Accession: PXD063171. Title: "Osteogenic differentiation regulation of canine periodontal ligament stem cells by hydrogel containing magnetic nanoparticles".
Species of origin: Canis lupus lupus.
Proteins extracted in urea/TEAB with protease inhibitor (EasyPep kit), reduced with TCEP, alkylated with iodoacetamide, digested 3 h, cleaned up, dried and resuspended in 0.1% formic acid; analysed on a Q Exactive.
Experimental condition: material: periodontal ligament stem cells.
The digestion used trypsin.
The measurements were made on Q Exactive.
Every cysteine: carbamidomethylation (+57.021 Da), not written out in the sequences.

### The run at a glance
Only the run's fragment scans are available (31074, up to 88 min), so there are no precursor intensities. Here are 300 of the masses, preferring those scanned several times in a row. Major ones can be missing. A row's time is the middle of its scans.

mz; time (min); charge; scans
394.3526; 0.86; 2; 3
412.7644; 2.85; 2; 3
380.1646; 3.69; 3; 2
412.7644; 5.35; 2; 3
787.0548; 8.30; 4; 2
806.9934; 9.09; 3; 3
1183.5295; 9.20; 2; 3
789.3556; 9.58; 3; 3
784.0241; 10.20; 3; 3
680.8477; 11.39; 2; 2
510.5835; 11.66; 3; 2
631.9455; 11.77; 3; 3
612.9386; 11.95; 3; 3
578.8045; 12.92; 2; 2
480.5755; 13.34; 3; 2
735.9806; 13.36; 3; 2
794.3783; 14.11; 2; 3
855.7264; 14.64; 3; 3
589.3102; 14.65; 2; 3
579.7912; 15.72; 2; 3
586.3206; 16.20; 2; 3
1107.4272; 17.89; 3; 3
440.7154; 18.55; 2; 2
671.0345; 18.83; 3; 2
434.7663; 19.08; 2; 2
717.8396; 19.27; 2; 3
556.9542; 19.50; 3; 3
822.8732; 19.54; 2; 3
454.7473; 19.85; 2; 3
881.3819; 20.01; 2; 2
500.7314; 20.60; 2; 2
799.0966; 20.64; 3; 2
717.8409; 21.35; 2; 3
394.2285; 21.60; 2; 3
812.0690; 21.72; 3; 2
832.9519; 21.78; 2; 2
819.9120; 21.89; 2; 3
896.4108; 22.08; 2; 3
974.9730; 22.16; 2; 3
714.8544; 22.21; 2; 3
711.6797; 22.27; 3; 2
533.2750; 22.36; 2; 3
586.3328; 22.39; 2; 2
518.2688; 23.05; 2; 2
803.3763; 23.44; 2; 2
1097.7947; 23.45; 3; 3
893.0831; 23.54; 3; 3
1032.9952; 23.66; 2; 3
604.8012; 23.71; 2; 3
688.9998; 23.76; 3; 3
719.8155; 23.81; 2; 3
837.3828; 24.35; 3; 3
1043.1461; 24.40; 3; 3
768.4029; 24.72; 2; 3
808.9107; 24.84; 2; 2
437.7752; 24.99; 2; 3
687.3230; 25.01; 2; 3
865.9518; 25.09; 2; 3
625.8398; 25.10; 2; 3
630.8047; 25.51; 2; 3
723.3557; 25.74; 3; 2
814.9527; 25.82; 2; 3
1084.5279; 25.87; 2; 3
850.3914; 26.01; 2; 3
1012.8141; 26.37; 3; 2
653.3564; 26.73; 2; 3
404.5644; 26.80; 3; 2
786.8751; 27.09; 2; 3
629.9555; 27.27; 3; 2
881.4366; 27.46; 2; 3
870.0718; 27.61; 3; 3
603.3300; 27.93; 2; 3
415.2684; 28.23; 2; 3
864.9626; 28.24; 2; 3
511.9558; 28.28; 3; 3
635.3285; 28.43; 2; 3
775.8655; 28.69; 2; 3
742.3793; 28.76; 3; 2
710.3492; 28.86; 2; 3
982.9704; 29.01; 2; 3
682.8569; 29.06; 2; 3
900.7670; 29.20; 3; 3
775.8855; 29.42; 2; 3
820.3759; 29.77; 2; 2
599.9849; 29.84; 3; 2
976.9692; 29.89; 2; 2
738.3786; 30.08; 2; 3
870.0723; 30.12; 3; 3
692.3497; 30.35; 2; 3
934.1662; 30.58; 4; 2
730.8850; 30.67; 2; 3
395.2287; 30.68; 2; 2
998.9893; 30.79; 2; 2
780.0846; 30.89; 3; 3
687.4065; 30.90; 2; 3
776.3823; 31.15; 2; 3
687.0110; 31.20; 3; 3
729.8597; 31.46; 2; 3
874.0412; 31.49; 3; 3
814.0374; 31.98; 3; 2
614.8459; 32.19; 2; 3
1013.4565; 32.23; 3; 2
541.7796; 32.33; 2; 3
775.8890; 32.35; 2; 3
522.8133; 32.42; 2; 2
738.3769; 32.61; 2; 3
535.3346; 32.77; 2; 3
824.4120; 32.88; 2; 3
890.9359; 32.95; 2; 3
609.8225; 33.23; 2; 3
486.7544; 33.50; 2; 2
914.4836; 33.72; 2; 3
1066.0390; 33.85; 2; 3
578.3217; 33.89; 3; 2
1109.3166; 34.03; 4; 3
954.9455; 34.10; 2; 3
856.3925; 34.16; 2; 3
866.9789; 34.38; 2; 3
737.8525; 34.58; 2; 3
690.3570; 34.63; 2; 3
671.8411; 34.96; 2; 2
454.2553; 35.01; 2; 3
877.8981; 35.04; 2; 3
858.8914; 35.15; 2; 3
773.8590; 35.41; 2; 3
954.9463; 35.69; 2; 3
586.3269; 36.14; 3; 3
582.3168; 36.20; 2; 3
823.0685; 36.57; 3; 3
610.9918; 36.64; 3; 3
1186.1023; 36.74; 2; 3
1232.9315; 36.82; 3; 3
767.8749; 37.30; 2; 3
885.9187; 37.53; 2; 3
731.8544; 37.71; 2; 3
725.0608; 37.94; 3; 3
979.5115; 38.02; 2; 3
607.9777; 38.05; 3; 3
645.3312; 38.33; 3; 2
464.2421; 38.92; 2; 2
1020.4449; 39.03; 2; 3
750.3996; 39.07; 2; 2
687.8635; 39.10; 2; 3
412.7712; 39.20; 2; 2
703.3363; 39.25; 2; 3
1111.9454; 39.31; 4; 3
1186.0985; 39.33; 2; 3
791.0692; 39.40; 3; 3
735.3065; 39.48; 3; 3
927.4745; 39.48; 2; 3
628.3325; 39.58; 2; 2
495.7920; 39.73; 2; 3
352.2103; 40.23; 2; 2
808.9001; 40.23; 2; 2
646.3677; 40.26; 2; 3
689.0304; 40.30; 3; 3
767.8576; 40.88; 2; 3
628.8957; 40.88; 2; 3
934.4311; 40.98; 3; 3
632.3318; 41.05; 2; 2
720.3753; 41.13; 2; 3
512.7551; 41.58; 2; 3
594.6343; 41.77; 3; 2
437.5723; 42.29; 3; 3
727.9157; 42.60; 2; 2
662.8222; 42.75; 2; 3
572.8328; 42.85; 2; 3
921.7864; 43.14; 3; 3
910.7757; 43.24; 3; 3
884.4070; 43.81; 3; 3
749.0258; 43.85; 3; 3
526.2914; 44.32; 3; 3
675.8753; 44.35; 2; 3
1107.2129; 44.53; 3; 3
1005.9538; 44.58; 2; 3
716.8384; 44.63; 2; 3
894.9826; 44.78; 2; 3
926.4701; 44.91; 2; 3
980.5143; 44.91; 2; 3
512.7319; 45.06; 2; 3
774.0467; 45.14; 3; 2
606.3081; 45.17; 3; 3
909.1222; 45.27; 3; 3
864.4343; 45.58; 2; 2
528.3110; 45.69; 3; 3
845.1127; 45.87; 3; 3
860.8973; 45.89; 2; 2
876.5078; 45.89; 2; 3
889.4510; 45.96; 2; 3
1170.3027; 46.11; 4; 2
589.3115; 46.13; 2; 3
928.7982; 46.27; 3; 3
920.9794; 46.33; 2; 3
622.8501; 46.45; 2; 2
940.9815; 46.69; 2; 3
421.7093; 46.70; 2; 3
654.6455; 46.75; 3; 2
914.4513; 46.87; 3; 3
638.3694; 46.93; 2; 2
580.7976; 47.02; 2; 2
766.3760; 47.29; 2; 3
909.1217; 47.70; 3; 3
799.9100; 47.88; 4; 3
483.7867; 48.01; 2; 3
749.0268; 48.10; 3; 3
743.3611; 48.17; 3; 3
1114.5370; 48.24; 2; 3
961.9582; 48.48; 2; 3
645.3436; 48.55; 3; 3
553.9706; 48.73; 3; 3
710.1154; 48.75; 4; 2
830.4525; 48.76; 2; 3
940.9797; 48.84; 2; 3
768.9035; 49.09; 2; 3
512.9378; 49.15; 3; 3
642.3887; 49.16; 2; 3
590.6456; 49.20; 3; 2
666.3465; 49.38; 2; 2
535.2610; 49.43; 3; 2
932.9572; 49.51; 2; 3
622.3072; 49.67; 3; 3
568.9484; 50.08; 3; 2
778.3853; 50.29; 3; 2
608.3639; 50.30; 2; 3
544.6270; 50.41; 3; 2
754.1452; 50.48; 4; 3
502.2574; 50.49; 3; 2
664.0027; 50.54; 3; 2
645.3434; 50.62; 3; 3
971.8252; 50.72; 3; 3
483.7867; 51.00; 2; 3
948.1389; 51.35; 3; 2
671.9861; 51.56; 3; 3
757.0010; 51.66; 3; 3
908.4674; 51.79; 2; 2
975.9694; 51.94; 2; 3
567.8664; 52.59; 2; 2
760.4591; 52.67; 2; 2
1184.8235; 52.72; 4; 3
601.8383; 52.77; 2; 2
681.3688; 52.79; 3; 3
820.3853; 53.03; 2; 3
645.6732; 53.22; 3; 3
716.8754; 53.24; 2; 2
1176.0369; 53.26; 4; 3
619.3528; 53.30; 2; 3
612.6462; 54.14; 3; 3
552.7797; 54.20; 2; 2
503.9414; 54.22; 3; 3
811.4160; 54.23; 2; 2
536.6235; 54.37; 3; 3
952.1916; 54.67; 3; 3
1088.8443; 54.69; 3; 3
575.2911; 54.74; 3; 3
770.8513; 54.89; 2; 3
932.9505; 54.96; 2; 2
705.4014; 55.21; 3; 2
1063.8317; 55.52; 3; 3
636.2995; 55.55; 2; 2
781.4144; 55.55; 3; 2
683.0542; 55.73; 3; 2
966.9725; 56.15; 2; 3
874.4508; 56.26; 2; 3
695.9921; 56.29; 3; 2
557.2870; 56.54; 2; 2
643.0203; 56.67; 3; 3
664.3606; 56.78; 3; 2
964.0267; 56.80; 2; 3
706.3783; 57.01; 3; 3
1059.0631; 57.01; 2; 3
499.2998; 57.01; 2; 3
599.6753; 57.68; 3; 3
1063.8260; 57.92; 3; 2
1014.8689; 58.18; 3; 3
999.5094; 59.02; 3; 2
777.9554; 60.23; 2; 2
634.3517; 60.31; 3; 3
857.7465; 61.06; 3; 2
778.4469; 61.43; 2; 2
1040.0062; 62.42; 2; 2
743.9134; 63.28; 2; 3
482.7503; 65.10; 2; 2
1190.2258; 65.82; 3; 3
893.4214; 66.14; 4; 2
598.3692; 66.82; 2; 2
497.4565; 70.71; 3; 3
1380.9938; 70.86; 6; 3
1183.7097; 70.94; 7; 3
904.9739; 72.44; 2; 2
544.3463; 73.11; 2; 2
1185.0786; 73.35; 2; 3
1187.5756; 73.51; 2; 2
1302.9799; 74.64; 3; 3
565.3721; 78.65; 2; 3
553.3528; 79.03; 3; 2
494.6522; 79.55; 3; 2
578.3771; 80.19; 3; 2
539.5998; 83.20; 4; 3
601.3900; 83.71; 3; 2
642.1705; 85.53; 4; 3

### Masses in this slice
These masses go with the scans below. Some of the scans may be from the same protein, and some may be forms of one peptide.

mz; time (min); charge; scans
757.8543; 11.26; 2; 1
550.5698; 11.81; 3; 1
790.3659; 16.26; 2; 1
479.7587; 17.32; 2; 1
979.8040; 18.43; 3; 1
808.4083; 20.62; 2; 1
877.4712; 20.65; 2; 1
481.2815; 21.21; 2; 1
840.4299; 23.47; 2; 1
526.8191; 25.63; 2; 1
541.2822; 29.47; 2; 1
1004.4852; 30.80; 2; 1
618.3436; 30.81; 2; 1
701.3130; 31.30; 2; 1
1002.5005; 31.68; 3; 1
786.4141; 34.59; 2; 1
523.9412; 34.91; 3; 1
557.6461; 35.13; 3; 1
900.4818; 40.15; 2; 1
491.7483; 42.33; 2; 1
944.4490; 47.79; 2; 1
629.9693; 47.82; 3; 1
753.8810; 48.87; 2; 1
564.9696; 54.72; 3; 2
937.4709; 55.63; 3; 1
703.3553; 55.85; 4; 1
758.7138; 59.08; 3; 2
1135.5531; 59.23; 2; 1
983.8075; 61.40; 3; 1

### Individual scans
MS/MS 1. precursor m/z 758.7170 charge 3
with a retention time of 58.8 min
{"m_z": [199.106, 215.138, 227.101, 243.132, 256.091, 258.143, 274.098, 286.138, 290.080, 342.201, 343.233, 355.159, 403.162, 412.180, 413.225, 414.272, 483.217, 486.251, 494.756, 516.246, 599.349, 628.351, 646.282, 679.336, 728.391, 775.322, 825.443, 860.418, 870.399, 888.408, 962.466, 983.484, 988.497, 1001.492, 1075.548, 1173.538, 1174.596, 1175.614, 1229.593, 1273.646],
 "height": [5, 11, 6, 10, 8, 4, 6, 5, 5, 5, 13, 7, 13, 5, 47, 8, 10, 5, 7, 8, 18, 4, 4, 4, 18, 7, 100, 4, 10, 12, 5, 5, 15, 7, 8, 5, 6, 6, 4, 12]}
Peptide: DGTVLCELIN(+0.98)GLYPEGQAPVK [95%]
Protein: Transgelin (TAGLN2, A0A8P0T0V1)
Ion assignments:
| m/z | ion |
|---|---|
| 199.106 | int(PE-CO) |
| 215.138 | int(EL-CO) |
| 227.101 | int(PE) |
| 243.132 | int(EL) |
| 256.091 | b3-H2O |
| 258.143 | int(GTV) |
| 274.098 | b3 |
| 286.138 | int(IN(+0.98)G) |
| 290.080 | int(CE) |
| 342.201 | int(LIN(+0.98)) |
| 343.233 | y3 |
| 355.159 | b4-H2O |
| 403.162 | int(LCE) |
| 412.180 | int(PEGQ) |
| 413.225 | y8^2 |
| 414.272 | y4 |
| 483.217 | int(PEGQA) |
| 486.251 | b5 |
| 494.756 | y9^2 |
| 516.246 | int(LCEL) |
| 599.349 | y6 |
| 646.282 | b6 |
| 728.391 | y7 |
| 775.322 | b7 |
| 825.443 | y8 |
| 860.418 | a8 |
| 870.399 | b8-H2O |
| 888.408 | b8 |
| 983.484 | b9-H2O |
| 988.497 | y9 |
| 1001.492 | b9 |
| 1173.538 | b11 |
| 1273.646 | y12 |

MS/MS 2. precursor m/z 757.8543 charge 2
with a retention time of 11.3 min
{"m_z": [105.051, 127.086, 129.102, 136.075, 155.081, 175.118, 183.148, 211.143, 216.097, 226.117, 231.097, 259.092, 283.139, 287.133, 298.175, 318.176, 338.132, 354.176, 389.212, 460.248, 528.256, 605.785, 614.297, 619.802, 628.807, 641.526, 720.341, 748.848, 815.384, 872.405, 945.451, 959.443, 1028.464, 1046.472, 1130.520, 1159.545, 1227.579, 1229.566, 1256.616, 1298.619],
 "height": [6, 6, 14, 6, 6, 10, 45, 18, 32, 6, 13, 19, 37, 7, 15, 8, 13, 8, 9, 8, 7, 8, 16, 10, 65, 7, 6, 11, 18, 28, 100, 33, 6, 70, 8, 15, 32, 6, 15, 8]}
Peptide: EEPLSSGPEEAAGNK [99%]
Protein: Nucleolar protein 56 (NOP56, A0A8C0MD96)
Ion assignments:
| m/z | ion |
|---|---|
| 127.086 | int(GP-CO) |
| 129.102 | y1-H2O |
| 155.081 | int(GP) |
| 183.148 | int(PL-CO) |
| 211.143 | int(PL) |
| 231.097 | a2 |
| 259.092 | b2 |
| 298.175 | int(PLS) |
| 318.176 | y3 |
| 338.132 | b3-H2O |
| 389.212 | y4 |
| 460.248 | y5 |
| 619.802 | y13-H2O^2 |
| 628.807 | y13^2 |
| 748.848 | p-H2O^2 |
| 815.384 | y8 |
| 872.405 | y9 |
| 959.443 | y10 |
| 1028.464 | y11-H2O |
| 1046.472 | y11 |
| 1159.545 | y12 |
| 1256.616 | y13 |

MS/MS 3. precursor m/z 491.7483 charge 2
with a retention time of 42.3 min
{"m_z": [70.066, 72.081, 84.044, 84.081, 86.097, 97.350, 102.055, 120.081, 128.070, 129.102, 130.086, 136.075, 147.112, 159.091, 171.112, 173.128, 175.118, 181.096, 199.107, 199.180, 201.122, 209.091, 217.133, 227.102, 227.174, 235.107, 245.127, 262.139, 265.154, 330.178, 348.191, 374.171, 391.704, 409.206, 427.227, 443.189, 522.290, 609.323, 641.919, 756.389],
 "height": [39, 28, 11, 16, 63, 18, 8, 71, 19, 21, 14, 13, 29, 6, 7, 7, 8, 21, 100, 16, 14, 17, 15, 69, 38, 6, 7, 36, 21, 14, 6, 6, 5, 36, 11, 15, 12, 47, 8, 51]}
Peptide: (+26.02)-EAFSLFDK [80%]
Protein: EF-hand calcium-binding domain-containing protein 11 (CALM3, A0A8C0ME84), if the peptide is right
Ion assignments:
| m/z | ion |
|---|---|
| 84.044 | imm(E-H2O) |
| 84.081 | imm(K-NH3) |
| 86.097 | imm(L/I) |
| 102.055 | imm(E) |
| 120.081 | imm(F) |
| 128.070 | a1 |
| 129.102 | y1-H2O |
| 130.086 | y1-NH3 |
| 147.112 | y1 |
| 173.128 | int(SL-CO) |
| 199.107 | a2 |
| 201.122 | int(SL) |
| 209.091 | b2-H2O |
| 227.102 | b2 |
| 235.107 | int(FS) |
| 262.139 | y2 |
| 330.178 | int(FSL-H2O) |
| 348.191 | int(FSL) |
| 374.171 | b3 |
| 409.206 | y3 |
| 443.189 | b4-H2O |
| 522.290 | y4 |
| 609.323 | y5 |
| 756.389 | y6 |

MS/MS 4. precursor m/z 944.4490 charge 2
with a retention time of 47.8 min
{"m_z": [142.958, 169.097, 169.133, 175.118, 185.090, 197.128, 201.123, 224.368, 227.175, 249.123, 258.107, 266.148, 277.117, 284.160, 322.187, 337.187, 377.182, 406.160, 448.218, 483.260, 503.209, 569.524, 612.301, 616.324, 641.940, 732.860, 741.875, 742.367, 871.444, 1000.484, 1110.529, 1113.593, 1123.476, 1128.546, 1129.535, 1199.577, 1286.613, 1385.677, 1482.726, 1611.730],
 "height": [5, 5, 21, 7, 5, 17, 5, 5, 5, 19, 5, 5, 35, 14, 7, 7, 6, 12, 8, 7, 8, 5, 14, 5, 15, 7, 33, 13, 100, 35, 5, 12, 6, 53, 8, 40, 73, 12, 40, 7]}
Peptide: FEEPVSAQEPGTFFFR [99%]
Protein: Plexin-B2 (PLXNB2, A0A8C0SRY6)
Ion assignments:
| m/z | ion |
|---|---|
| 169.133 | int(PV-CO) |
| 175.118 | y1 |
| 197.128 | int(PV) |
| 249.123 | a2 |
| 258.107 | int(QE) |
| 266.148 | int(PVS-H2O) |
| 277.117 | b2 |
| 284.160 | int(PVS) |
| 322.187 | y2 |
| 406.160 | b3 |
| 503.209 | b4 |
| 612.301 | int(PVSAQE) |
| 616.324 | y4 |
| 732.860 | y13-H2O^2 |
| 741.875 | y13^2 |
| 871.444 | y7 |
| 1000.484 | y8 |
| 1110.529 | y9-H2O |
| 1128.546 | y9 |
| 1199.577 | y10 |
| 1286.613 | y11 |
| 1385.677 | y12 |
| 1482.726 | y13 |

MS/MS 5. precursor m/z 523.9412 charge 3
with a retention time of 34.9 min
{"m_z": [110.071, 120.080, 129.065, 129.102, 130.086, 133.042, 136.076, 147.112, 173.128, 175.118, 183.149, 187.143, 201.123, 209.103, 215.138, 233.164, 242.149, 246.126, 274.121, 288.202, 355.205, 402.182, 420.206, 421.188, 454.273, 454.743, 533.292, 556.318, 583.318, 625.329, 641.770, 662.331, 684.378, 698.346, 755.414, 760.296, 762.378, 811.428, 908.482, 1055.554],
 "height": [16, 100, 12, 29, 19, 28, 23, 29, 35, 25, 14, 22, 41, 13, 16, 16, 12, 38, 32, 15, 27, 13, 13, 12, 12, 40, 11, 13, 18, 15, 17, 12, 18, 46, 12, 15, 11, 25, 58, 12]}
Peptide: AGLCLFPLDEVHAK [99%]
Protein: Plexin-B2 (PLXNB2, A0A8C0SRY6)
Ion assignments:
| m/z | ion |
|---|---|
| 110.071 | imm(H) |
| 120.080 | imm(F) |
| 129.065 | b2 |
| 129.102 | y1-H2O |
| 130.086 | y1-NH3 |
| 133.042 | imm(C(cam)) |
| 147.112 | y1 |
| 201.123 | y2-NH3 |
| 209.103 | int(HA) |
| 242.149 | b3 |
| 246.126 | int(LC-CO) |
| 274.121 | int(LC) |
| 355.205 | y3 |
| 402.182 | b4 |
| 421.188 | int(CLF) |
| 454.273 | y4 |
| 454.743 | y8^2 |
| 583.318 | y5 |
| 662.331 | b6 |
| 698.346 | y6 |
| 811.428 | y7 |
| 908.482 | y8 |
| 1055.554 | y9 |

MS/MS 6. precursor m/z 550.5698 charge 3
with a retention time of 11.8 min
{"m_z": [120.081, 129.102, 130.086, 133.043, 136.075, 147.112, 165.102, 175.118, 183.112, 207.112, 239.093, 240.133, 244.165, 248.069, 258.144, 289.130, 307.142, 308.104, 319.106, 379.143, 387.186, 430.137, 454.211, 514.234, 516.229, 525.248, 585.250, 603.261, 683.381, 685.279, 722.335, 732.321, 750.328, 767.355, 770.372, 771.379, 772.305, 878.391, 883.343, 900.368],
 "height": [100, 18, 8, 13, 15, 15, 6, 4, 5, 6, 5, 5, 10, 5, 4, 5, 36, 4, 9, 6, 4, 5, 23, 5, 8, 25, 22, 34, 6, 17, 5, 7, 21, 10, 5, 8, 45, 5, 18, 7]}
Peptide: KEEESFQSCAFCK [99%]
Protein: Gremlin (GREM2, A0A8C0P5B4)
Ion assignments:
| m/z | ion |
|---|---|
| 120.081 | imm(F) |
| 129.102 | y1-H2O |
| 130.086 | y1-NH3 |
| 133.043 | imm(C(cam)) |
| 147.112 | y1 |
| 240.133 | b2-H2O |
| 248.069 | int(SC) |
| 258.144 | b2 |
| 289.130 | y2-H2O |
| 307.142 | y2 |
| 308.104 | int(FC) |
| 319.106 | int(SCA) |
| 379.143 | int(CAF) |
| 387.186 | b3 |
| 454.211 | y3 |
| 516.229 | b4 |
| 525.248 | y4 |
| 585.250 | b5-H2O |
| 603.261 | b5 |
| 685.279 | y5 |
| 722.335 | a6 |
| 732.321 | b6-H2O |
| 750.328 | b6 |
| 772.305 | y6 |
| 878.391 | b7 |
| 883.343 | y7-NH3 |
| 900.368 | y7 |

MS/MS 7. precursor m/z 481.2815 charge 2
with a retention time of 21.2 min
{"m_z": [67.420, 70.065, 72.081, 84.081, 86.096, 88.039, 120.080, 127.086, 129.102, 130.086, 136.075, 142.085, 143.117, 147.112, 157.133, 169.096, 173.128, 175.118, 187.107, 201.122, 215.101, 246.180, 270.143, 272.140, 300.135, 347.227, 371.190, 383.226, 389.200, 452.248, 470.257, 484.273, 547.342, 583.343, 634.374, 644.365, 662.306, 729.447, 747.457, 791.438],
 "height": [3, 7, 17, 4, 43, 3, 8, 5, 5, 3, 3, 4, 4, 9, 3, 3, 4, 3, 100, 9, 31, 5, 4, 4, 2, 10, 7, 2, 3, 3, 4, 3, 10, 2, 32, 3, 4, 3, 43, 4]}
Peptide: DVLSSITVK [99%]
Protein: Tetraspanin (CD9, A0A8C0TCZ9)
Ion assignments:
| m/z | ion |
|---|---|
| 72.081 | imm(V) |
| 84.081 | imm(K-NH3) |
| 86.096 | imm(L/I) |
| 88.039 | a1 |
| 129.102 | y1-H2O |
| 130.086 | y1-NH3 |
| 147.112 | y1 |
| 173.128 | int(LS-CO) |
| 187.107 | a2 |
| 201.122 | int(LS) |
| 215.101 | b2 |
| 246.180 | y2 |
| 347.227 | y3 |
| 389.200 | int(SSIT) |
| 547.342 | y5 |
| 634.374 | y6 |
| 729.447 | y7-H2O |
| 747.457 | y7 |

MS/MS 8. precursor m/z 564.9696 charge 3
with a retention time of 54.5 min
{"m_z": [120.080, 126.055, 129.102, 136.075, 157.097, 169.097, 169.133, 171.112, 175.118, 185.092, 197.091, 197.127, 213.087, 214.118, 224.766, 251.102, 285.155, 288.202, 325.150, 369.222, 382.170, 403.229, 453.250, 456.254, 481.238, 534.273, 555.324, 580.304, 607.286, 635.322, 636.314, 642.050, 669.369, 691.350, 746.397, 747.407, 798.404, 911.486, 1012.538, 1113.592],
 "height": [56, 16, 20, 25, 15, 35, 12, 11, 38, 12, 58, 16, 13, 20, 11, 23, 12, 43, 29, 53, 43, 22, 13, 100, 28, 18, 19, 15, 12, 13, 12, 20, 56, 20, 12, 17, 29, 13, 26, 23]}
Peptide: none found

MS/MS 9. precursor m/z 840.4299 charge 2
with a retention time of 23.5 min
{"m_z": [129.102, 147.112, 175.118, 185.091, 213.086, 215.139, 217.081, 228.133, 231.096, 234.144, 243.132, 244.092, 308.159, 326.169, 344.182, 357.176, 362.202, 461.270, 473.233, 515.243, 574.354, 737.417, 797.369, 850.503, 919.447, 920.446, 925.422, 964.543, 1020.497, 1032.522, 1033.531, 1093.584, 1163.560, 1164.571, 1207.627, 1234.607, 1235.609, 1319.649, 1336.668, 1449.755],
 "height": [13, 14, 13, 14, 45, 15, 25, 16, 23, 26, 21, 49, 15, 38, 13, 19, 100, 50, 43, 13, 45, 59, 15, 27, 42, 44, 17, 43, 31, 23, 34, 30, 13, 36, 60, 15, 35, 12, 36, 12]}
Peptide: ETLENENLYLVGASK [99%]
Protein: Anoctamin (ANO10, A0A8C0P8I2)
Ion assignments:
| m/z | ion |
|---|---|
| 129.102 | y1-H2O |
| 147.112 | y1 |
| 213.086 | b2-H2O |
| 215.139 | int(TL) |
| 228.133 | int(NL) |
| 231.096 | b2 |
| 234.144 | y2 |
| 243.132 | int(LE) |
| 244.092 | int(EN) |
| 326.169 | b3-H2O |
| 344.182 | b3 |
| 357.176 | int(LEN) |
| 362.202 | y4 |
| 461.270 | y5 |
| 574.354 | y6 |
| 737.417 | y7 |
| 850.503 | y8 |
| 925.422 | b8-H2O |
| 964.543 | y9 |
| 1093.584 | y10 |
| 1207.627 | y11 |
| 1319.649 | y12-NH3 |
| 1336.668 | y12 |
| 1449.755 | y13 |

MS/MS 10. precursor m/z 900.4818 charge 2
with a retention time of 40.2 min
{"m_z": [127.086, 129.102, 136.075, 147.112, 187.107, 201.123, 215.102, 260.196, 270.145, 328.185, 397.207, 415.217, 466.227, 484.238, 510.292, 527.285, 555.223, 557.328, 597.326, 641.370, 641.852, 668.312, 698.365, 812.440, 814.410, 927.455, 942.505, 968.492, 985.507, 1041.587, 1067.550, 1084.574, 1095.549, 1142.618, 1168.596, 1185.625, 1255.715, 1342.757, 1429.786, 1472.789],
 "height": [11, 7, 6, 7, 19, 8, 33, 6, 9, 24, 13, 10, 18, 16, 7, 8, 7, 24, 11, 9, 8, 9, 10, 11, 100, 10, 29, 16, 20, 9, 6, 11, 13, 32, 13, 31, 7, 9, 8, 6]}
Against scan 7, this peptide measures about 838.40 Da heavier. Recurring here: scan 7's b2 and y1. Moved by the same mass: scan 7's y2 to 1084.574 (y9 here), y3 to 1185.625 (y10 here).
Peptide: DVLSSITVK(+43.01)PCPEAIK [90%]
Protein: Tetraspanin (CD9, A0A8C0TCZ9)
Ion assignments:
| m/z | ion |
|---|---|
| 129.102 | y1-H2O |
| 147.112 | y1 |
| 187.107 | a2 |
| 201.123 | int(LS) |
| 215.102 | b2 |
| 260.196 | y2 |
| 328.185 | b3 |
| 397.207 | b4-H2O |
| 415.217 | b4 |
| 484.238 | b5-H2O |
| 555.223 | int(PCPEA) |
| 557.328 | y5 |
| 597.326 | b6-H2O |
| 698.365 | b7-H2O |
| 814.410 | y7 |
| 968.492 | y8-NH3 |
| 985.507 | y8 |
| 1067.550 | y9-NH3 |
| 1084.574 | y9 |
| 1168.596 | y10-NH3 |
| 1185.625 | y10 |

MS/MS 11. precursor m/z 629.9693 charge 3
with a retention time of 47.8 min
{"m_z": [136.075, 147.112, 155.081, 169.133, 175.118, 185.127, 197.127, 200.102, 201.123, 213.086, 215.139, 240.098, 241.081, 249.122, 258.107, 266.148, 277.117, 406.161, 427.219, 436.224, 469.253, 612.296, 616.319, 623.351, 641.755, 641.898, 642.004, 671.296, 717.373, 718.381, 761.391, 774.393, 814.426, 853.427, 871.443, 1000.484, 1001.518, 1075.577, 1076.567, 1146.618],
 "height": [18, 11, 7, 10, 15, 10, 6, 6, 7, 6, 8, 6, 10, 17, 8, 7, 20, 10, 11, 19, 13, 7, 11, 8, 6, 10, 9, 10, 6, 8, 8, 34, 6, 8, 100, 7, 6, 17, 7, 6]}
Same neutral mass as scan 4, at another charge and at about the same time. Shared peaks include that scan's b2, b3, y1, y4, y7 and y8.
Peptide: FEEPVSAQEPGTFFFR [99%]
Protein: Plexin-B2 (PLXNB2, A0A8C0SRY6)
Ion assignments:
| m/z | ion |
|---|---|
| 155.081 | int(PG) |
| 169.133 | int(PV-CO) |
| 175.118 | y1 |
| 197.127 | int(PV) |
| 200.102 | int(AQ) |
| 240.098 | int(QE-H2O) |
| 249.122 | a2 |
| 258.107 | int(QE) |
| 277.117 | b2 |
| 406.161 | b3 |
| 427.219 | y7-H2O^2 |
| 436.224 | y7^2 |
| 469.253 | y3 |
| 612.296 | int(PVSAQE) |
| 616.319 | y4 |
| 671.296 | b6-H2O |
| 717.373 | y5 |
| 774.393 | y6 |
| 853.427 | y7-H2O |
| 871.443 | y7 |
| 1000.484 | y8 |

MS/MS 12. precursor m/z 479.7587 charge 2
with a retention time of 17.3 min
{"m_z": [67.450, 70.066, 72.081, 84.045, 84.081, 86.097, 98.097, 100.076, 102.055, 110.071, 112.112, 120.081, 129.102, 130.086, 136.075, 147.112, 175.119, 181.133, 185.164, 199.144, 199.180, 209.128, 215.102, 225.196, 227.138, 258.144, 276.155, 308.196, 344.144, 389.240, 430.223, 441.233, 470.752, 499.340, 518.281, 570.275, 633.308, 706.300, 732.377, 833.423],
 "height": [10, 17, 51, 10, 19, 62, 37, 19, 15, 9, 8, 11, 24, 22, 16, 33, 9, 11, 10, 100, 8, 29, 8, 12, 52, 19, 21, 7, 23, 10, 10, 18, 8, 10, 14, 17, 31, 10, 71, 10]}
Peptide: RHFELEK [70%]
Protein: BZIP domain-containing protein (A0A8C0QKC9), if the peptide is right
Ion assignments:
| m/z | ion |
|---|---|
| 84.045 | imm(E-H2O) |
| 84.081 | imm(K-NH3) |
| 86.097 | imm(L/I) |
| 102.055 | imm(E) |
| 110.071 | imm(H) |
| 120.081 | imm(F) |
| 129.102 | y1-H2O |
| 130.086 | y1-NH3 |
| 147.112 | y1 |
| 258.144 | y2-H2O |
| 276.155 | y2 |
| 389.240 | y3 |
| 441.233 | b3 |
| 470.752 | p-H2O^2 |
| 518.281 | y4 |
| 570.275 | b4 |

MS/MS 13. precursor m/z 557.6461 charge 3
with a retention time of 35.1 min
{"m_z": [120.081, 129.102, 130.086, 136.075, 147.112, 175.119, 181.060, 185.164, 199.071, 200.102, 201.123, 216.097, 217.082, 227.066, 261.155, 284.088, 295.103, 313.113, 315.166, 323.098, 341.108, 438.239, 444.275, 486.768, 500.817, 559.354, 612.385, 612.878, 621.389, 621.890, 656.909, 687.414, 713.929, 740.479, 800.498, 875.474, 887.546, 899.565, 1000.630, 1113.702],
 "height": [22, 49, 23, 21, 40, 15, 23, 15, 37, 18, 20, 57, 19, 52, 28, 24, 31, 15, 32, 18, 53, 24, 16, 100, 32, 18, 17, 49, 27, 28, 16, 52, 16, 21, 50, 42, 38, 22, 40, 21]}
Peptide: EDGGAQLLFRPLLNK [99%]
Protein: Anoctamin (ANO10, A0A8C0P8I2)
Ion assignments:
| m/z | ion |
|---|---|
| 120.081 | imm(F) |
| 129.102 | y1-H2O |
| 130.086 | y1-NH3 |
| 147.112 | y1 |
| 200.102 | int(AQ) |
| 217.082 | a2 |
| 227.066 | b2-H2O |
| 261.155 | y2 |
| 284.088 | b3-H2O |
| 341.108 | b4-H2O |
| 444.275 | y7^2 |
| 500.817 | y8^2 |
| 612.878 | y10-NH3^2 |
| 621.389 | y10^2 |
| 621.890 | y10^2 M+1 |
| 656.909 | y11^2 |
| 713.929 | y13^2 |
| 740.479 | y6 |
| 887.546 | y7 |
| 1000.630 | y8 |
| 1113.702 | y9 |
Further peaks fit a co-eluting peptide: TNVIQSLLAR/2 at m/z 557.83, with y1 175.119, b2 216.097, b3 315.166, y5 559.354, y6 687.414, y7 800.498, y8 899.565

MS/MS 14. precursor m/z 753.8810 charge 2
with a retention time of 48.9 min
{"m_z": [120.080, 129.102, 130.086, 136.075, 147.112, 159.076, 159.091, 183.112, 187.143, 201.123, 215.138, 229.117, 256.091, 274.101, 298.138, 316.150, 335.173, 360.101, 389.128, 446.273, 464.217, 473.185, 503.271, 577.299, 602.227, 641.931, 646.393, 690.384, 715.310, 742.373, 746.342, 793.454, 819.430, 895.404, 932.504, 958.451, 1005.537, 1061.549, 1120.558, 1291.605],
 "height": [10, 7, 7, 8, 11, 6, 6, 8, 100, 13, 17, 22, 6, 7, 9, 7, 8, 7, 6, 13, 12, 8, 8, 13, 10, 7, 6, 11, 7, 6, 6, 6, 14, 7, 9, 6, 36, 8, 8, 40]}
Peptide: LDSADPDFTVWIK [99%]
Protein: Protein SGT1 homolog (SUGT1, A0A8I3ND03)
Ion assignments:
| m/z | ion |
|---|---|
| 120.080 | imm(F) |
| 129.102 | y1-H2O |
| 130.086 | y1-NH3 |
| 147.112 | y1 |
| 159.091 | imm(W) |
| 201.123 | a2 |
| 229.117 | b2 |
| 256.091 | int(DSA-H2O) |
| 274.101 | int(DSA) |
| 298.138 | b3-H2O |
| 316.150 | b3 |
| 389.128 | int(DSAD) |
| 446.273 | y3 |
| 503.271 | y8^2 |
| 646.393 | y5 |
| 746.342 | int(PDFTVW) |
| 793.454 | y6 |
| 1005.537 | y8 |
| 1120.558 | y9 |

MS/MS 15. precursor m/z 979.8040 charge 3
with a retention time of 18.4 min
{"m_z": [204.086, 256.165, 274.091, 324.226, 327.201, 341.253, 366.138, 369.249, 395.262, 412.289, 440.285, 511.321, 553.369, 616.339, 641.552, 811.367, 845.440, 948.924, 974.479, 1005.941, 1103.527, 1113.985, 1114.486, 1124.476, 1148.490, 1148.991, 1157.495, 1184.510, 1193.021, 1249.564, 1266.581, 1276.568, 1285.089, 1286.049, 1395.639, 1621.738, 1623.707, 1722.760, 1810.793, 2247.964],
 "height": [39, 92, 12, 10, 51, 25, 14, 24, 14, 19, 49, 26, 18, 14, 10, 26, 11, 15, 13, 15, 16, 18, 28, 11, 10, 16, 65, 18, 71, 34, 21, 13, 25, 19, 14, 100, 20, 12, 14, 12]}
Peptide: LAALALASSENSSTPEEYEETQSERPK [99%]
Protein: Nucleolar protein 56 (NOP56, A0A8C0MD96)
Ion assignments:
| m/z | ion |
|---|---|
| 256.165 | b3 |
| 327.201 | int(AALA) |
| 341.253 | a4 |
| 369.249 | b4 |
| 412.289 | a5 |
| 440.285 | b5 |
| 553.369 | b6 |
| 616.339 | y5 |
| 811.367 | y13^2 |
| 845.440 | y7 |
| 948.924 | y16^2 |
| 974.479 | y8 |
| 1005.941 | y17^2 |
| 1103.527 | y9 |
| 1113.985 | y19^2 |
| 1114.486 | y19^2 M+1 |
| 1148.490 | y20-H2O^2 |
| 1148.991 | y20-NH3^2 |
| 1157.495 | y20^2 |
| 1184.510 | y21-NH3^2 |
| 1193.021 | y21^2 |
| 1249.564 | y22^2 |
| 1266.581 | y10 |
| 1276.568 | y23-NH3^2 |
| 1285.089 | y23^2 |
| 1395.639 | y11 |
| 1621.738 | y13 |
| 1722.760 | y14 |

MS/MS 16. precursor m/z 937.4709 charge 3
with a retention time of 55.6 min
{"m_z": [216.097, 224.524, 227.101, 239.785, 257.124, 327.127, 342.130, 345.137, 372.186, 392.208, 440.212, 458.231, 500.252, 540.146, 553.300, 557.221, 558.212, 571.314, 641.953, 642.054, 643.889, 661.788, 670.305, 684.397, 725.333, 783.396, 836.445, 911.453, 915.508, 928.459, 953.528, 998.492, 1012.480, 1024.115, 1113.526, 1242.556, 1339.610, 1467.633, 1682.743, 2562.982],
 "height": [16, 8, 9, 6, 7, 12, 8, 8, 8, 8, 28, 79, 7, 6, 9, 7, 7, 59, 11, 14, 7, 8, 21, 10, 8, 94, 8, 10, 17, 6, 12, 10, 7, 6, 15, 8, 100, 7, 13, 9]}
Peptide: DGATLILSTVGVSQQPEDSQPDLPGER as its M+1 isotope [90%]
Protein: Plexin-B2 (PLXNB2, A0A8C0SRY6)
Ion assignments:
| m/z | ion |
|---|---|
| 216.097 | a3 |
| 227.101 | int(PE) |
| 257.124 | int(QQ) |
| 327.127 | b4-H2O |
| 342.130 | int(PED) |
| 345.137 | b4 |
| 372.186 | int(GVSQ) |
| 392.208 | y7^2 |
| 440.212 | b5-H2O |
| 458.231 | b5 |
| 553.300 | b6-H2O |
| 557.221 | int(PEDSQ) |
| 571.314 | b6 |
| 661.788 | y12-NH3^2 |
| 670.305 | y12^2 |
| 684.397 | b7 |
| 725.333 | y13-H2O^2 |
| 783.396 | y7 |
| 911.453 | y8 |
| 953.528 | b10-H2O |
| 998.492 | y9 |
| 1113.526 | y10 |
| 1242.556 | y11 |
| 1339.610 | y12 |
| 1682.743 | y15 |

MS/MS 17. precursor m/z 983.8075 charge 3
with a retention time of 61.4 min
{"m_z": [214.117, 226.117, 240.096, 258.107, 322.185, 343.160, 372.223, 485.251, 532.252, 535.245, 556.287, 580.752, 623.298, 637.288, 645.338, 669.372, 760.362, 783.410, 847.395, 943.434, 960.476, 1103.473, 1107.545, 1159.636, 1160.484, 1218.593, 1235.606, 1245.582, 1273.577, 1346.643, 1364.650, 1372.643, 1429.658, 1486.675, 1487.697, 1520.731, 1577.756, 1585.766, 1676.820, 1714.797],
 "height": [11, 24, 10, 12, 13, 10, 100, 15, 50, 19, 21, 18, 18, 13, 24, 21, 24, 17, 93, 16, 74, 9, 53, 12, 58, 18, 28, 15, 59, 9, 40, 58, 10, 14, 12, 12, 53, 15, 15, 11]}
Peptide: AIHYALNCCGLVGGVEQFISDICPQK [99%]
Protein: Tetraspanin (CD9, A0A8C0TCZ9)
Ion assignments:
| m/z | ion |
|---|---|
| 214.117 | int(VGG) |
| 226.117 | int(PQ) |
| 240.096 | int(EQ-H2O) |
| 258.107 | int(EQ) |
| 322.185 | b3 |
| 343.160 | int(GGVE) |
| 372.223 | y3 |
| 485.251 | b4 |
| 532.252 | y4 |
| 556.287 | b5 |
| 580.752 | b10^2 |
| 637.288 | b11^2 |
| 645.338 | y5 |
| 669.372 | b6 |
| 760.362 | y6 |
| 783.410 | b7 |
| 847.395 | y7 |
| 943.434 | b8 |
| 960.476 | y8 |
| 1103.473 | b9 |
| 1107.545 | y9 |
| 1160.484 | b10 |
| 1218.593 | y10-NH3 |
| 1235.606 | y10 |
| 1245.582 | a11 |
| 1273.577 | b11 |
| 1346.643 | y11-H2O |
| 1364.650 | y11 |
| 1372.643 | b12 |
| 1429.658 | b13 |
| 1486.675 | b14 |
| 1520.731 | y13 |
| 1577.756 | y14 |
| 1585.766 | b15 |
| 1676.820 | y15 |
| 1714.797 | b16 |

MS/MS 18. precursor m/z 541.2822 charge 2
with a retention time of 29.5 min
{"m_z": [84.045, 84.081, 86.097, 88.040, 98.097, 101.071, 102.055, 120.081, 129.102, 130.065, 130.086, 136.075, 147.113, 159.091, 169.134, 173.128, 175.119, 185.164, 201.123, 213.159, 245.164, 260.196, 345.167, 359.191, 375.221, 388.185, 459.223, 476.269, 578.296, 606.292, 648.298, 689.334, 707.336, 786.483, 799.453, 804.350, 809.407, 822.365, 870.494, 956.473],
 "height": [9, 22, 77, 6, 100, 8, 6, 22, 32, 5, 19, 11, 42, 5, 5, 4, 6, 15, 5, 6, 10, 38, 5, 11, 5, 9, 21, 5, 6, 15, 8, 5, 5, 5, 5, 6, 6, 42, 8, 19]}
Peptide: (+26.02)-QLYEFDIK [30%]
Protein: N-acetylglucosamine-6-sulfatase (GNS, A0A8C0TCU5), if the peptide is right
Ion assignments:
| m/z | ion |
|---|---|
| 84.045 | imm(E-H2O) |
| 84.081 | imm(K-NH3) |
| 86.097 | imm(L/I) |
| 88.040 | imm(D) |
| 101.071 | imm(Q) |
| 102.055 | imm(E) |
| 120.081 | imm(F) |
| 129.102 | y1-H2O |
| 130.086 | y1-NH3 |
| 136.075 | imm(Y) |
| 147.113 | y1 |
| 260.196 | y2 |
| 375.221 | y3 |
| 689.334 | b5-H2O |
| 707.336 | b5 |
| 804.350 | b6-H2O |
| 822.365 | b6 |

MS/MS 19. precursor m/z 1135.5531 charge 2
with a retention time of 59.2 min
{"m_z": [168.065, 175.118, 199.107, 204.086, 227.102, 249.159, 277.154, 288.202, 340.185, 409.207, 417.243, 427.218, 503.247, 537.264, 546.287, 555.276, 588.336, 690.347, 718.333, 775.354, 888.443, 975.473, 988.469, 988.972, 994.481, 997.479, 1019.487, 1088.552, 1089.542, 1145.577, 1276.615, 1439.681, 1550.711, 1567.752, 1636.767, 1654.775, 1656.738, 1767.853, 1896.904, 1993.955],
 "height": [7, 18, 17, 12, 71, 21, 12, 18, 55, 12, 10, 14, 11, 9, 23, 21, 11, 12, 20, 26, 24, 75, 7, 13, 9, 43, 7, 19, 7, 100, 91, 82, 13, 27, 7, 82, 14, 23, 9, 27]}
Peptide: LYPELSQYMGLSLNDEEIR [99%]
Protein: Syndecan binding protein (LOC119877302, A0A8C0NXG4)
Ion assignments:
| m/z | ion |
|---|---|
| 175.118 | y1 |
| 199.107 | int(PE-CO) |
| 227.102 | int(PE) |
| 249.159 | a2 |
| 277.154 | b2 |
| 288.202 | y2 |
| 340.185 | int(PEL) |
| 417.243 | y3 |
| 427.218 | int(PELS) |
| 503.247 | b4 |
| 546.287 | y4 |
| 555.276 | int(PELSQ) |
| 775.354 | y6 |
| 888.443 | y7 |
| 975.473 | y8 |
| 988.469 | y17-H2O^2 |
| 988.972 | y17-NH3^2 |
| 994.481 | b8 |
| 997.479 | y17^2 |
| 1088.552 | y9 |
| 1145.577 | y10 |
| 1276.615 | y11 |
| 1439.681 | y12 |
| 1550.711 | y13-NH3 |
| 1567.752 | y13 |
| 1636.767 | y14-H2O |
| 1654.775 | y14 |
| 1767.853 | y15 |
| 1896.904 | y16 |
| 1993.955 | y17 |

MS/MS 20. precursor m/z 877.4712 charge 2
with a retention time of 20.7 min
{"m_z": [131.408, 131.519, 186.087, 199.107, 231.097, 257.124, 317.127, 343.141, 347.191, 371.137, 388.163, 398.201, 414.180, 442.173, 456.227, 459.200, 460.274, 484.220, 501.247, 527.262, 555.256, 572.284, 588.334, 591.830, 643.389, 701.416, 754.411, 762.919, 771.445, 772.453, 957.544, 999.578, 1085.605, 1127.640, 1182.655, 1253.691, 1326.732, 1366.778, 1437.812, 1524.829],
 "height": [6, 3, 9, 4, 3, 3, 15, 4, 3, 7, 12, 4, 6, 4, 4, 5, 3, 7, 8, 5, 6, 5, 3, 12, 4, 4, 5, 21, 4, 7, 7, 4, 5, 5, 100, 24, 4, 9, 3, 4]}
Peptide: ANMALAPGASVQGQLVAR [98%]
Protein: Syndecan binding protein (LOC119877302, A0A8C0NXG4)
Ion assignments:
| m/z | ion |
|---|---|
| 186.087 | b2 |
| 317.127 | b3 |
| 371.137 | b4-NH3 |
| 388.163 | b4 |
| 484.220 | b5-NH3 |
| 501.247 | b5 |
| 555.256 | b6-NH3 |
| 572.284 | b6 |
| 591.830 | y12^2 |
| 643.389 | y6 |
| 754.411 | y7-NH3 |
| 771.445 | y7 |
| 957.544 | y9 |
| 1085.605 | y11 |
| 1182.655 | y12 |
| 1253.691 | y13 |
| 1366.778 | y14 |
| 1437.812 | y15 |

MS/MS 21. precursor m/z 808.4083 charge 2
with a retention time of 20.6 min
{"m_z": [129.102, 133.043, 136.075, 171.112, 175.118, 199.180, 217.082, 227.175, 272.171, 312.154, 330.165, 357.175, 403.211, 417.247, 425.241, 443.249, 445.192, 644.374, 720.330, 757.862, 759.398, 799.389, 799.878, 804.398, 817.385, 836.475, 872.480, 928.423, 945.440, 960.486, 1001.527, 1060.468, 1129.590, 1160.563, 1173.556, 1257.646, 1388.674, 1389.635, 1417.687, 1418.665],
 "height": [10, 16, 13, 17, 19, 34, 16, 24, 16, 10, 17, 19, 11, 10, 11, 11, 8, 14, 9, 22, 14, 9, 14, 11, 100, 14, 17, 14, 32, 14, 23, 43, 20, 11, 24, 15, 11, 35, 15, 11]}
Peptide: LLSELDQPSTEMPR [90%]
Protein: Double-stranded RNA-binding protein Staufen homolog 1 (STAU1, A0A8C0S4S1)
Ion assignments:
| m/z | ion |
|---|---|
| 175.118 | y1 |
| 199.180 | a2 |
| 217.082 | int(SE) |
| 227.175 | b2 |
| 272.171 | y2 |
| 312.154 | int(LSE-H2O) |
| 330.165 | int(LSE) |
| 357.175 | int(LDQ) |
| 403.211 | y3 |
| 425.241 | b4-H2O |
| 443.249 | b4 |
| 445.192 | int(SELD) |
| 720.330 | y6 |
| 799.389 | p-H2O^2 |
| 817.385 | y7 |
| 928.423 | y8-NH3 |
| 945.440 | y8 |
| 1060.468 | y9 |
| 1173.556 | y10 |
| 1389.635 | y12 |

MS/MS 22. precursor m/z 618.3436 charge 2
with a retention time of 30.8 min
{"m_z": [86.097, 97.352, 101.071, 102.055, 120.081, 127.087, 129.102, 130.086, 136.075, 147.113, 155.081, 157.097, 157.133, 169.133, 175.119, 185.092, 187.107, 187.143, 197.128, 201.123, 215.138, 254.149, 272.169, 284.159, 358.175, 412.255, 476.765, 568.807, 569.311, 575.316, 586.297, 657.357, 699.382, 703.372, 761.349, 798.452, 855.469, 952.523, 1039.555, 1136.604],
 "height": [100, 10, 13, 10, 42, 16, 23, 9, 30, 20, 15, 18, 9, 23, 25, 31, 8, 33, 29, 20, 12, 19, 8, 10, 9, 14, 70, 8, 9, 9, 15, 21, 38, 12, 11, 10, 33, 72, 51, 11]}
Peptide: VPSPGVLFTYR [99%]
Protein: Plexin-B2 (PLXNB2, A0A8C0SRY6)
Ion assignments:
| m/z | ion |
|---|---|
| 86.097 | imm(L/I) |
| 120.081 | imm(F) |
| 127.087 | int(PG-CO) |
| 129.102 | int(GV-CO) |
| 136.075 | imm(Y) |
| 155.081 | int(PG) |
| 157.097 | int(GV) |
| 169.133 | a2 |
| 175.119 | y1 |
| 185.092 | int(PS) |
| 197.128 | b2 |
| 254.149 | int(PGV) |
| 284.159 | b3 |
| 476.765 | y8^2 |
| 568.807 | y10^2 |
| 569.311 | y10^2 M+1 |
| 586.297 | y4 |
| 699.382 | y5 |
| 798.452 | y6 |
| 855.469 | y7 |
| 952.523 | y8 |
| 1039.555 | y9 |
| 1136.604 | y10 |

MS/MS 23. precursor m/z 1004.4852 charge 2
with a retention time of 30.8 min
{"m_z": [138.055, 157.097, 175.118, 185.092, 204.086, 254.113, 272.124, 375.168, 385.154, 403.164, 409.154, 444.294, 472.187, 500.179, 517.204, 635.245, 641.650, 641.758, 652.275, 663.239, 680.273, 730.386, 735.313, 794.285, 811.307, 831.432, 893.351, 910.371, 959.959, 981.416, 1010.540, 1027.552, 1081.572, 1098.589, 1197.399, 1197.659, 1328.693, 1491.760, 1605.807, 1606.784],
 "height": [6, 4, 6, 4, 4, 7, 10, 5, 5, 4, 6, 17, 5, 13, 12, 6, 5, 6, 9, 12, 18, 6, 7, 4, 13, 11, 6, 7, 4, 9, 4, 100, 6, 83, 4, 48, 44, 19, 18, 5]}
Peptide: PSSMNYMVAPVTGNDVGIR [99%]
Protein: Syndecan binding protein (LOC119877302, A0A8C0NXG4)
Ion assignments:
| m/z | ion |
|---|---|
| 157.097 | a2 |
| 175.118 | y1 |
| 185.092 | b2 |
| 254.113 | b3-H2O |
| 272.124 | b3 |
| 375.168 | a4 |
| 385.154 | b4-H2O |
| 403.164 | b4 |
| 409.154 | int(MNY) |
| 444.294 | y4 |
| 500.179 | b5-NH3 |
| 517.204 | b5 |
| 652.275 | a6 |
| 663.239 | b6-NH3 |
| 680.273 | b6 |
| 730.386 | y7 |
| 794.285 | b7-NH3 |
| 811.307 | b7 |
| 831.432 | y8 |
| 893.351 | b8-NH3 |
| 910.371 | b8 |
| 981.416 | b9 |
| 1027.552 | y10 |
| 1081.572 | y11-NH3 |
| 1098.589 | y11 |
| 1197.659 | y12 |
| 1328.693 | y13 |
| 1491.760 | y14 |
| 1605.807 | y15 |

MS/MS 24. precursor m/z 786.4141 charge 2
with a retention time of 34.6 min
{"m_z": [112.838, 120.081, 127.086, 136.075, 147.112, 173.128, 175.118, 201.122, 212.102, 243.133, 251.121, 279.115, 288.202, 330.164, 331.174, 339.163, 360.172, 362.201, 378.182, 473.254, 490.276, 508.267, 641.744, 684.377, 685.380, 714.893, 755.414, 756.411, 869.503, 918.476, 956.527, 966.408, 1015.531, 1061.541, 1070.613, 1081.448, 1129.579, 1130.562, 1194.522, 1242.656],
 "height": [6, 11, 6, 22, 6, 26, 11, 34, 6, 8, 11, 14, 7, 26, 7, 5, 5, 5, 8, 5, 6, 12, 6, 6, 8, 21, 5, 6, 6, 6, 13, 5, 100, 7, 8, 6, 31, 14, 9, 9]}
Peptide: SLELNPNNSIAMLR [99%]
Protein: Protein SGT1 homolog (SUGT1, A0A8I3ND03)
Ion assignments:
| m/z | ion |
|---|---|
| 173.128 | a2 |
| 175.118 | y1 |
| 201.122 | b2 |
| 212.102 | int(NP) |
| 243.133 | int(LE) |
| 288.202 | y2 |
| 330.164 | b3 |
| 473.254 | y4-NH3 |
| 490.276 | y4 |
| 508.267 | y9^2 |
| 918.476 | y8 |
| 1015.531 | y9 |
| 1129.579 | y10 |
| 1242.656 | y11 |

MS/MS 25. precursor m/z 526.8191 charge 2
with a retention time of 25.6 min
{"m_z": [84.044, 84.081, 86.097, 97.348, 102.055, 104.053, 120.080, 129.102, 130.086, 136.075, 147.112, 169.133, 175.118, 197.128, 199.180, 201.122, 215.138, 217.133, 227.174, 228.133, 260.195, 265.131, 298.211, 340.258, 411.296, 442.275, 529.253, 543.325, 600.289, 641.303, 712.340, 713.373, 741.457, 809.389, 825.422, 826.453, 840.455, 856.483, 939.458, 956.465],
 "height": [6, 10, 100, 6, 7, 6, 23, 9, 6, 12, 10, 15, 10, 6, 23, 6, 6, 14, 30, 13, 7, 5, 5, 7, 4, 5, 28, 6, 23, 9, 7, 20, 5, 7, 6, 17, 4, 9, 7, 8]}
Peptide: LLLLAPPCR [90%]
Protein: Induced myeloid leukemia cell differentiation protein Mcl-1 homolog (MCL1, Q8HYS5)
Ion assignments:
| m/z | ion |
|---|---|
| 86.097 | imm(L/I) |
| 175.118 | y1 |
| 199.180 | a2 |
| 227.174 | b2 |
| 265.131 | y4^2 |
| 298.211 | int(LLA) |
| 340.258 | b3 |
| 411.296 | int(LLLA) |
| 529.253 | y4 |
| 600.289 | y5 |
| 713.373 | y6 |
| 826.453 | y7 |

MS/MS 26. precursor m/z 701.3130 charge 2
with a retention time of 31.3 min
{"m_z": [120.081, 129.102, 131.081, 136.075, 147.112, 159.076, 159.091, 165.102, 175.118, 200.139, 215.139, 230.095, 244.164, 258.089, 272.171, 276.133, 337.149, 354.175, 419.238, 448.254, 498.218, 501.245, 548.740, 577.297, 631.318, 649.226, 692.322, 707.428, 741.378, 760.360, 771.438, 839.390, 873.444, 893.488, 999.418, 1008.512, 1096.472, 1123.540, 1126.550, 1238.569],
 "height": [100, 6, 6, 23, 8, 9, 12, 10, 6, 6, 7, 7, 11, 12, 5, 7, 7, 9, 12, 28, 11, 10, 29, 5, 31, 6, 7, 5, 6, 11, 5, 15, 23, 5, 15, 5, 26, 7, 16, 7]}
Peptide: SAFPCFDEPGFK [99%]
Protein: Leucyl-cystinyl aminopeptidase (LNPEP, A0A8C0NNI0)
Ion assignments:
| m/z | ion |
|---|---|
| 120.081 | imm(F) |
| 129.102 | y1-H2O |
| 131.081 | a2 |
| 147.112 | y1 |
| 159.076 | b2 |
| 230.095 | int(PC-CO) |
| 258.089 | int(PC) |
| 448.254 | y4 |
| 548.740 | y9^2 |
| 577.297 | y5 |
| 649.226 | int(PCFDE) |
| 692.322 | y6 |
| 839.390 | y7 |
| 999.418 | y8 |
| 1096.472 | y9 |

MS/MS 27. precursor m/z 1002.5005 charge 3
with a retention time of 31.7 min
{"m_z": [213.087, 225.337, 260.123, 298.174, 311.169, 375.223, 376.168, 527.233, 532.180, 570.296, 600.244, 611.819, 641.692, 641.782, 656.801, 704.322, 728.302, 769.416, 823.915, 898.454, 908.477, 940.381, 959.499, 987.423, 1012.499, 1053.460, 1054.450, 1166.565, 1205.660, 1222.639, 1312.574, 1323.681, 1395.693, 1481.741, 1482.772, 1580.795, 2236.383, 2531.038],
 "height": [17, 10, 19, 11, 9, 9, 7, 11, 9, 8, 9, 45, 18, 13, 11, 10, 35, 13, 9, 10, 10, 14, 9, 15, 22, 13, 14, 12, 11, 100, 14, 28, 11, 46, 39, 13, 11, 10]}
Peptide: SATPVNCEQPDILVSATPINEGHTVLDK [90%]
Protein: TATA element modulatory factor 1 (TMF1, A0A8C0MZW0)
Ion assignments:
| m/z | ion |
|---|---|
| 213.087 | int(PD) |
| 260.123 | b3 |
| 298.174 | int(TPV) |
| 311.169 | int(PVN) |
| 375.223 | y3 |
| 532.180 | int(NCEQ) |
| 600.244 | int(PVNCE) |
| 611.819 | y11^2 |
| 728.302 | int(PVNCEQ) |
| 769.416 | y7 |
| 898.454 | y8 |
| 987.423 | b9 |
| 1012.499 | y9 |
| 1222.639 | y11 |
| 1312.574 | b12 |
| 1323.681 | y12 |
| 1481.741 | y14 |
| 1580.795 | y15 |

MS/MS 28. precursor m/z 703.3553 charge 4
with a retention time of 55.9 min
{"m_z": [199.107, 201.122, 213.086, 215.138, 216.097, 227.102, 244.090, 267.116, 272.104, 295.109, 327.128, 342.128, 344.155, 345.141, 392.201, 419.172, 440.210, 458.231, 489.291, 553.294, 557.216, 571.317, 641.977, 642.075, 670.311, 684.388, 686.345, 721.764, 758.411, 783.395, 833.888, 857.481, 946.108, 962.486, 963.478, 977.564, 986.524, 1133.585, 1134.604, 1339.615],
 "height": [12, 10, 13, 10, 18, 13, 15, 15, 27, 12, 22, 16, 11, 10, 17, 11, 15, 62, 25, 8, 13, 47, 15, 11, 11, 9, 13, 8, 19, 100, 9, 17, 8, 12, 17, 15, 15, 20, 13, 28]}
Peptide: DGATLILSTVGVSQQPEDSQPDLPGER as its M+1 isotope [90%]
Protein: Plexin-B2 (PLXNB2, A0A8C0SRY6)
Ion assignments:
| m/z | ion |
|---|---|
| 199.107 | int(PE-CO) |
| 201.122 | int(LS) |
| 213.086 | int(PD) |
| 215.138 | int(TL) |
| 216.097 | a3 |
| 227.102 | int(PE) |
| 244.090 | b3 |
| 327.128 | b4-H2O |
| 342.128 | int(PED) |
| 344.155 | y3-NH3 |
| 345.141 | b4 |
| 392.201 | y7^2 |
| 440.210 | b5-H2O |
| 458.231 | b5 |
| 553.294 | b6-H2O |
| 557.216 | int(PEDSQ) |
| 571.317 | b6 |
| 670.311 | y12^2 |
| 684.388 | b7 |
| 686.345 | y6 |
| 783.395 | y7 |
| 1339.615 | y12 |

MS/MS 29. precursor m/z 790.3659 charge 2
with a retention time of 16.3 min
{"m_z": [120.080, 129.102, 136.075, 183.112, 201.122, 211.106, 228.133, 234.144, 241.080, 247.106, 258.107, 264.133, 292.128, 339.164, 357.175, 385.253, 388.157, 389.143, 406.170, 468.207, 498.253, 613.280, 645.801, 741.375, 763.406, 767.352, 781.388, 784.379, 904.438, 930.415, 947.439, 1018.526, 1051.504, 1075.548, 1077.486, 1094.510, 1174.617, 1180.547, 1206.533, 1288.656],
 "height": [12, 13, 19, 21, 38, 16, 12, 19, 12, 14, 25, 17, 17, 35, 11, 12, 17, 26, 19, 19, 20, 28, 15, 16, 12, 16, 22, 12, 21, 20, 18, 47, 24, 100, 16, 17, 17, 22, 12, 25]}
Peptide: EVQEFYK(+43.01)DTYSK [90%]
Protein: Tetraspanin (CD9, A0A8C0TCZ9)
Ion assignments:
| m/z | ion |
|---|---|
| 120.080 | imm(F) |
| 129.102 | y1-H2O |
| 136.075 | imm(Y) |
| 201.122 | a2 |
| 211.106 | b2-H2O |
| 234.144 | y2 |
| 339.164 | b3-H2O |
| 357.175 | b3 |
| 468.207 | b4-H2O |
| 498.253 | y4 |
| 613.280 | y5 |
| 767.352 | y6-NH3 |
| 784.379 | y6 |
| 930.415 | y7-NH3 |
| 947.439 | y7 |
| 1077.486 | y8-NH3 |
| 1094.510 | y8 |
| 1206.533 | y9-NH3 |

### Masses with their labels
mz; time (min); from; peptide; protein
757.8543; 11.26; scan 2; EEPLSSGPEEAAGNK; NOP56
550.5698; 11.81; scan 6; KEEESFQSCAFCK; GREM2
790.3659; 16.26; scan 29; EVQEFYK(+43.01)DTYSK; CD9
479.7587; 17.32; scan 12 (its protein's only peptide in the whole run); RHFELEK (uncertain); BZIP domain-containing protein (A0A8C0QKC9), if the peptide is right (rests on one peptide)
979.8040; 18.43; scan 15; LAALALASSENSSTPEEYEETQSERPK; NOP56
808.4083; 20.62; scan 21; LLSELDQPSTEMPR; STAU1
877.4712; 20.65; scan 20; ANMALAPGASVQGQLVAR; Syndecan binding protein (A0A8C0NXG4)
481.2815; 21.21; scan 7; DVLSSITVK; CD9
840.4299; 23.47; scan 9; ETLENENLYLVGASK; ANO10
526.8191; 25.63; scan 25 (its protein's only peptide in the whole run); LLLLAPPCR; MCL1 (rests on one peptide)
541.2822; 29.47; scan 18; (+26.02)-QLYEFDIK (only a guess); GNS, if the peptide is right
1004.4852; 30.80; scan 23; PSSMNYMVAPVTGNDVGIR; Syndecan binding protein (A0A8C0NXG4)
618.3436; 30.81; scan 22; VPSPGVLFTYR; PLXNB2
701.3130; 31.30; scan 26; SAFPCFDEPGFK; LNPEP
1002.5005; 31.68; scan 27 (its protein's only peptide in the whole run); SATPVNCEQPDILVSATPINEGHTVLDK; TMF1 (rests on one peptide)
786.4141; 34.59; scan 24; SLELNPNNSIAMLR; SUGT1
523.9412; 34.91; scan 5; AGLCLFPLDEVHAK; PLXNB2
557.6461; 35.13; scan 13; EDGGAQLLFRPLLNK; ANO10
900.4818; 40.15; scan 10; DVLSSITVK(+43.01)PCPEAIK; CD9
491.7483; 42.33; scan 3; (+26.02)-EAFSLFDK (uncertain); CALM3, if the peptide is right
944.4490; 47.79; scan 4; FEEPVSAQEPGTFFFR; PLXNB2
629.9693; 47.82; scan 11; FEEPVSAQEPGTFFFR; PLXNB2
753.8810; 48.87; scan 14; LDSADPDFTVWIK; SUGT1
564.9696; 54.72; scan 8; no label; -
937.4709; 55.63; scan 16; DGATLILSTVGVSQQPEDSQPDLPGER as its M+1 isotope; PLXNB2
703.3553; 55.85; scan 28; DGATLILSTVGVSQQPEDSQPDLPGER as its M+1 isotope; PLXNB2
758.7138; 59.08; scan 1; DGTVLCELIN(+0.98)GLYPEGQAPVK; TAGLN2
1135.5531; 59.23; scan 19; LYPELSQYMGLSLNDEEIR; Syndecan binding protein (A0A8C0NXG4)
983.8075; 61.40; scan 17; AIHYALNCCGLVGGVEQFISDICPQK; CD9

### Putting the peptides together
- Scans 2 and 15: 2 peptides of Nucleolar protein 56 (NOP56, A0A8C0MD96). These scans cover residues 454-480 and 566-580 of its 597 residues.
- Scans 4, 5, 11, 16, 22 and 28: 4 peptides of Plexin-B2 (PLXNB2, A0A8C0SRY6). These scans cover residues 421-434, 822-837, 1084-1094 and 1666-1692 of its 1952 residues.
- Scans 7, 10, 17 and 29: 4 peptides of Tetraspanin (CD9, A0A8C0TCZ9). These scans cover residues 142-153 and 167-208 of its 250 residues.
- Scans 9 and 13: 2 peptides of Anoctamin (ANO10, A0A8C0P8I2). These scans cover residues 44-58 and 62-76 of its 659 residues.
- Scans 14 and 24: 2 peptides of Protein SGT1 homolog (SUGT1, A0A8I3ND03). These scans cover residues 71-84 and 108-120 of its 337 residues.
- Scans 19, 20 and 23: 3 peptides of Syndecan binding protein (LOC119877302, A0A8C0NXG4). These scans cover residues 49-104 of its 298 residues.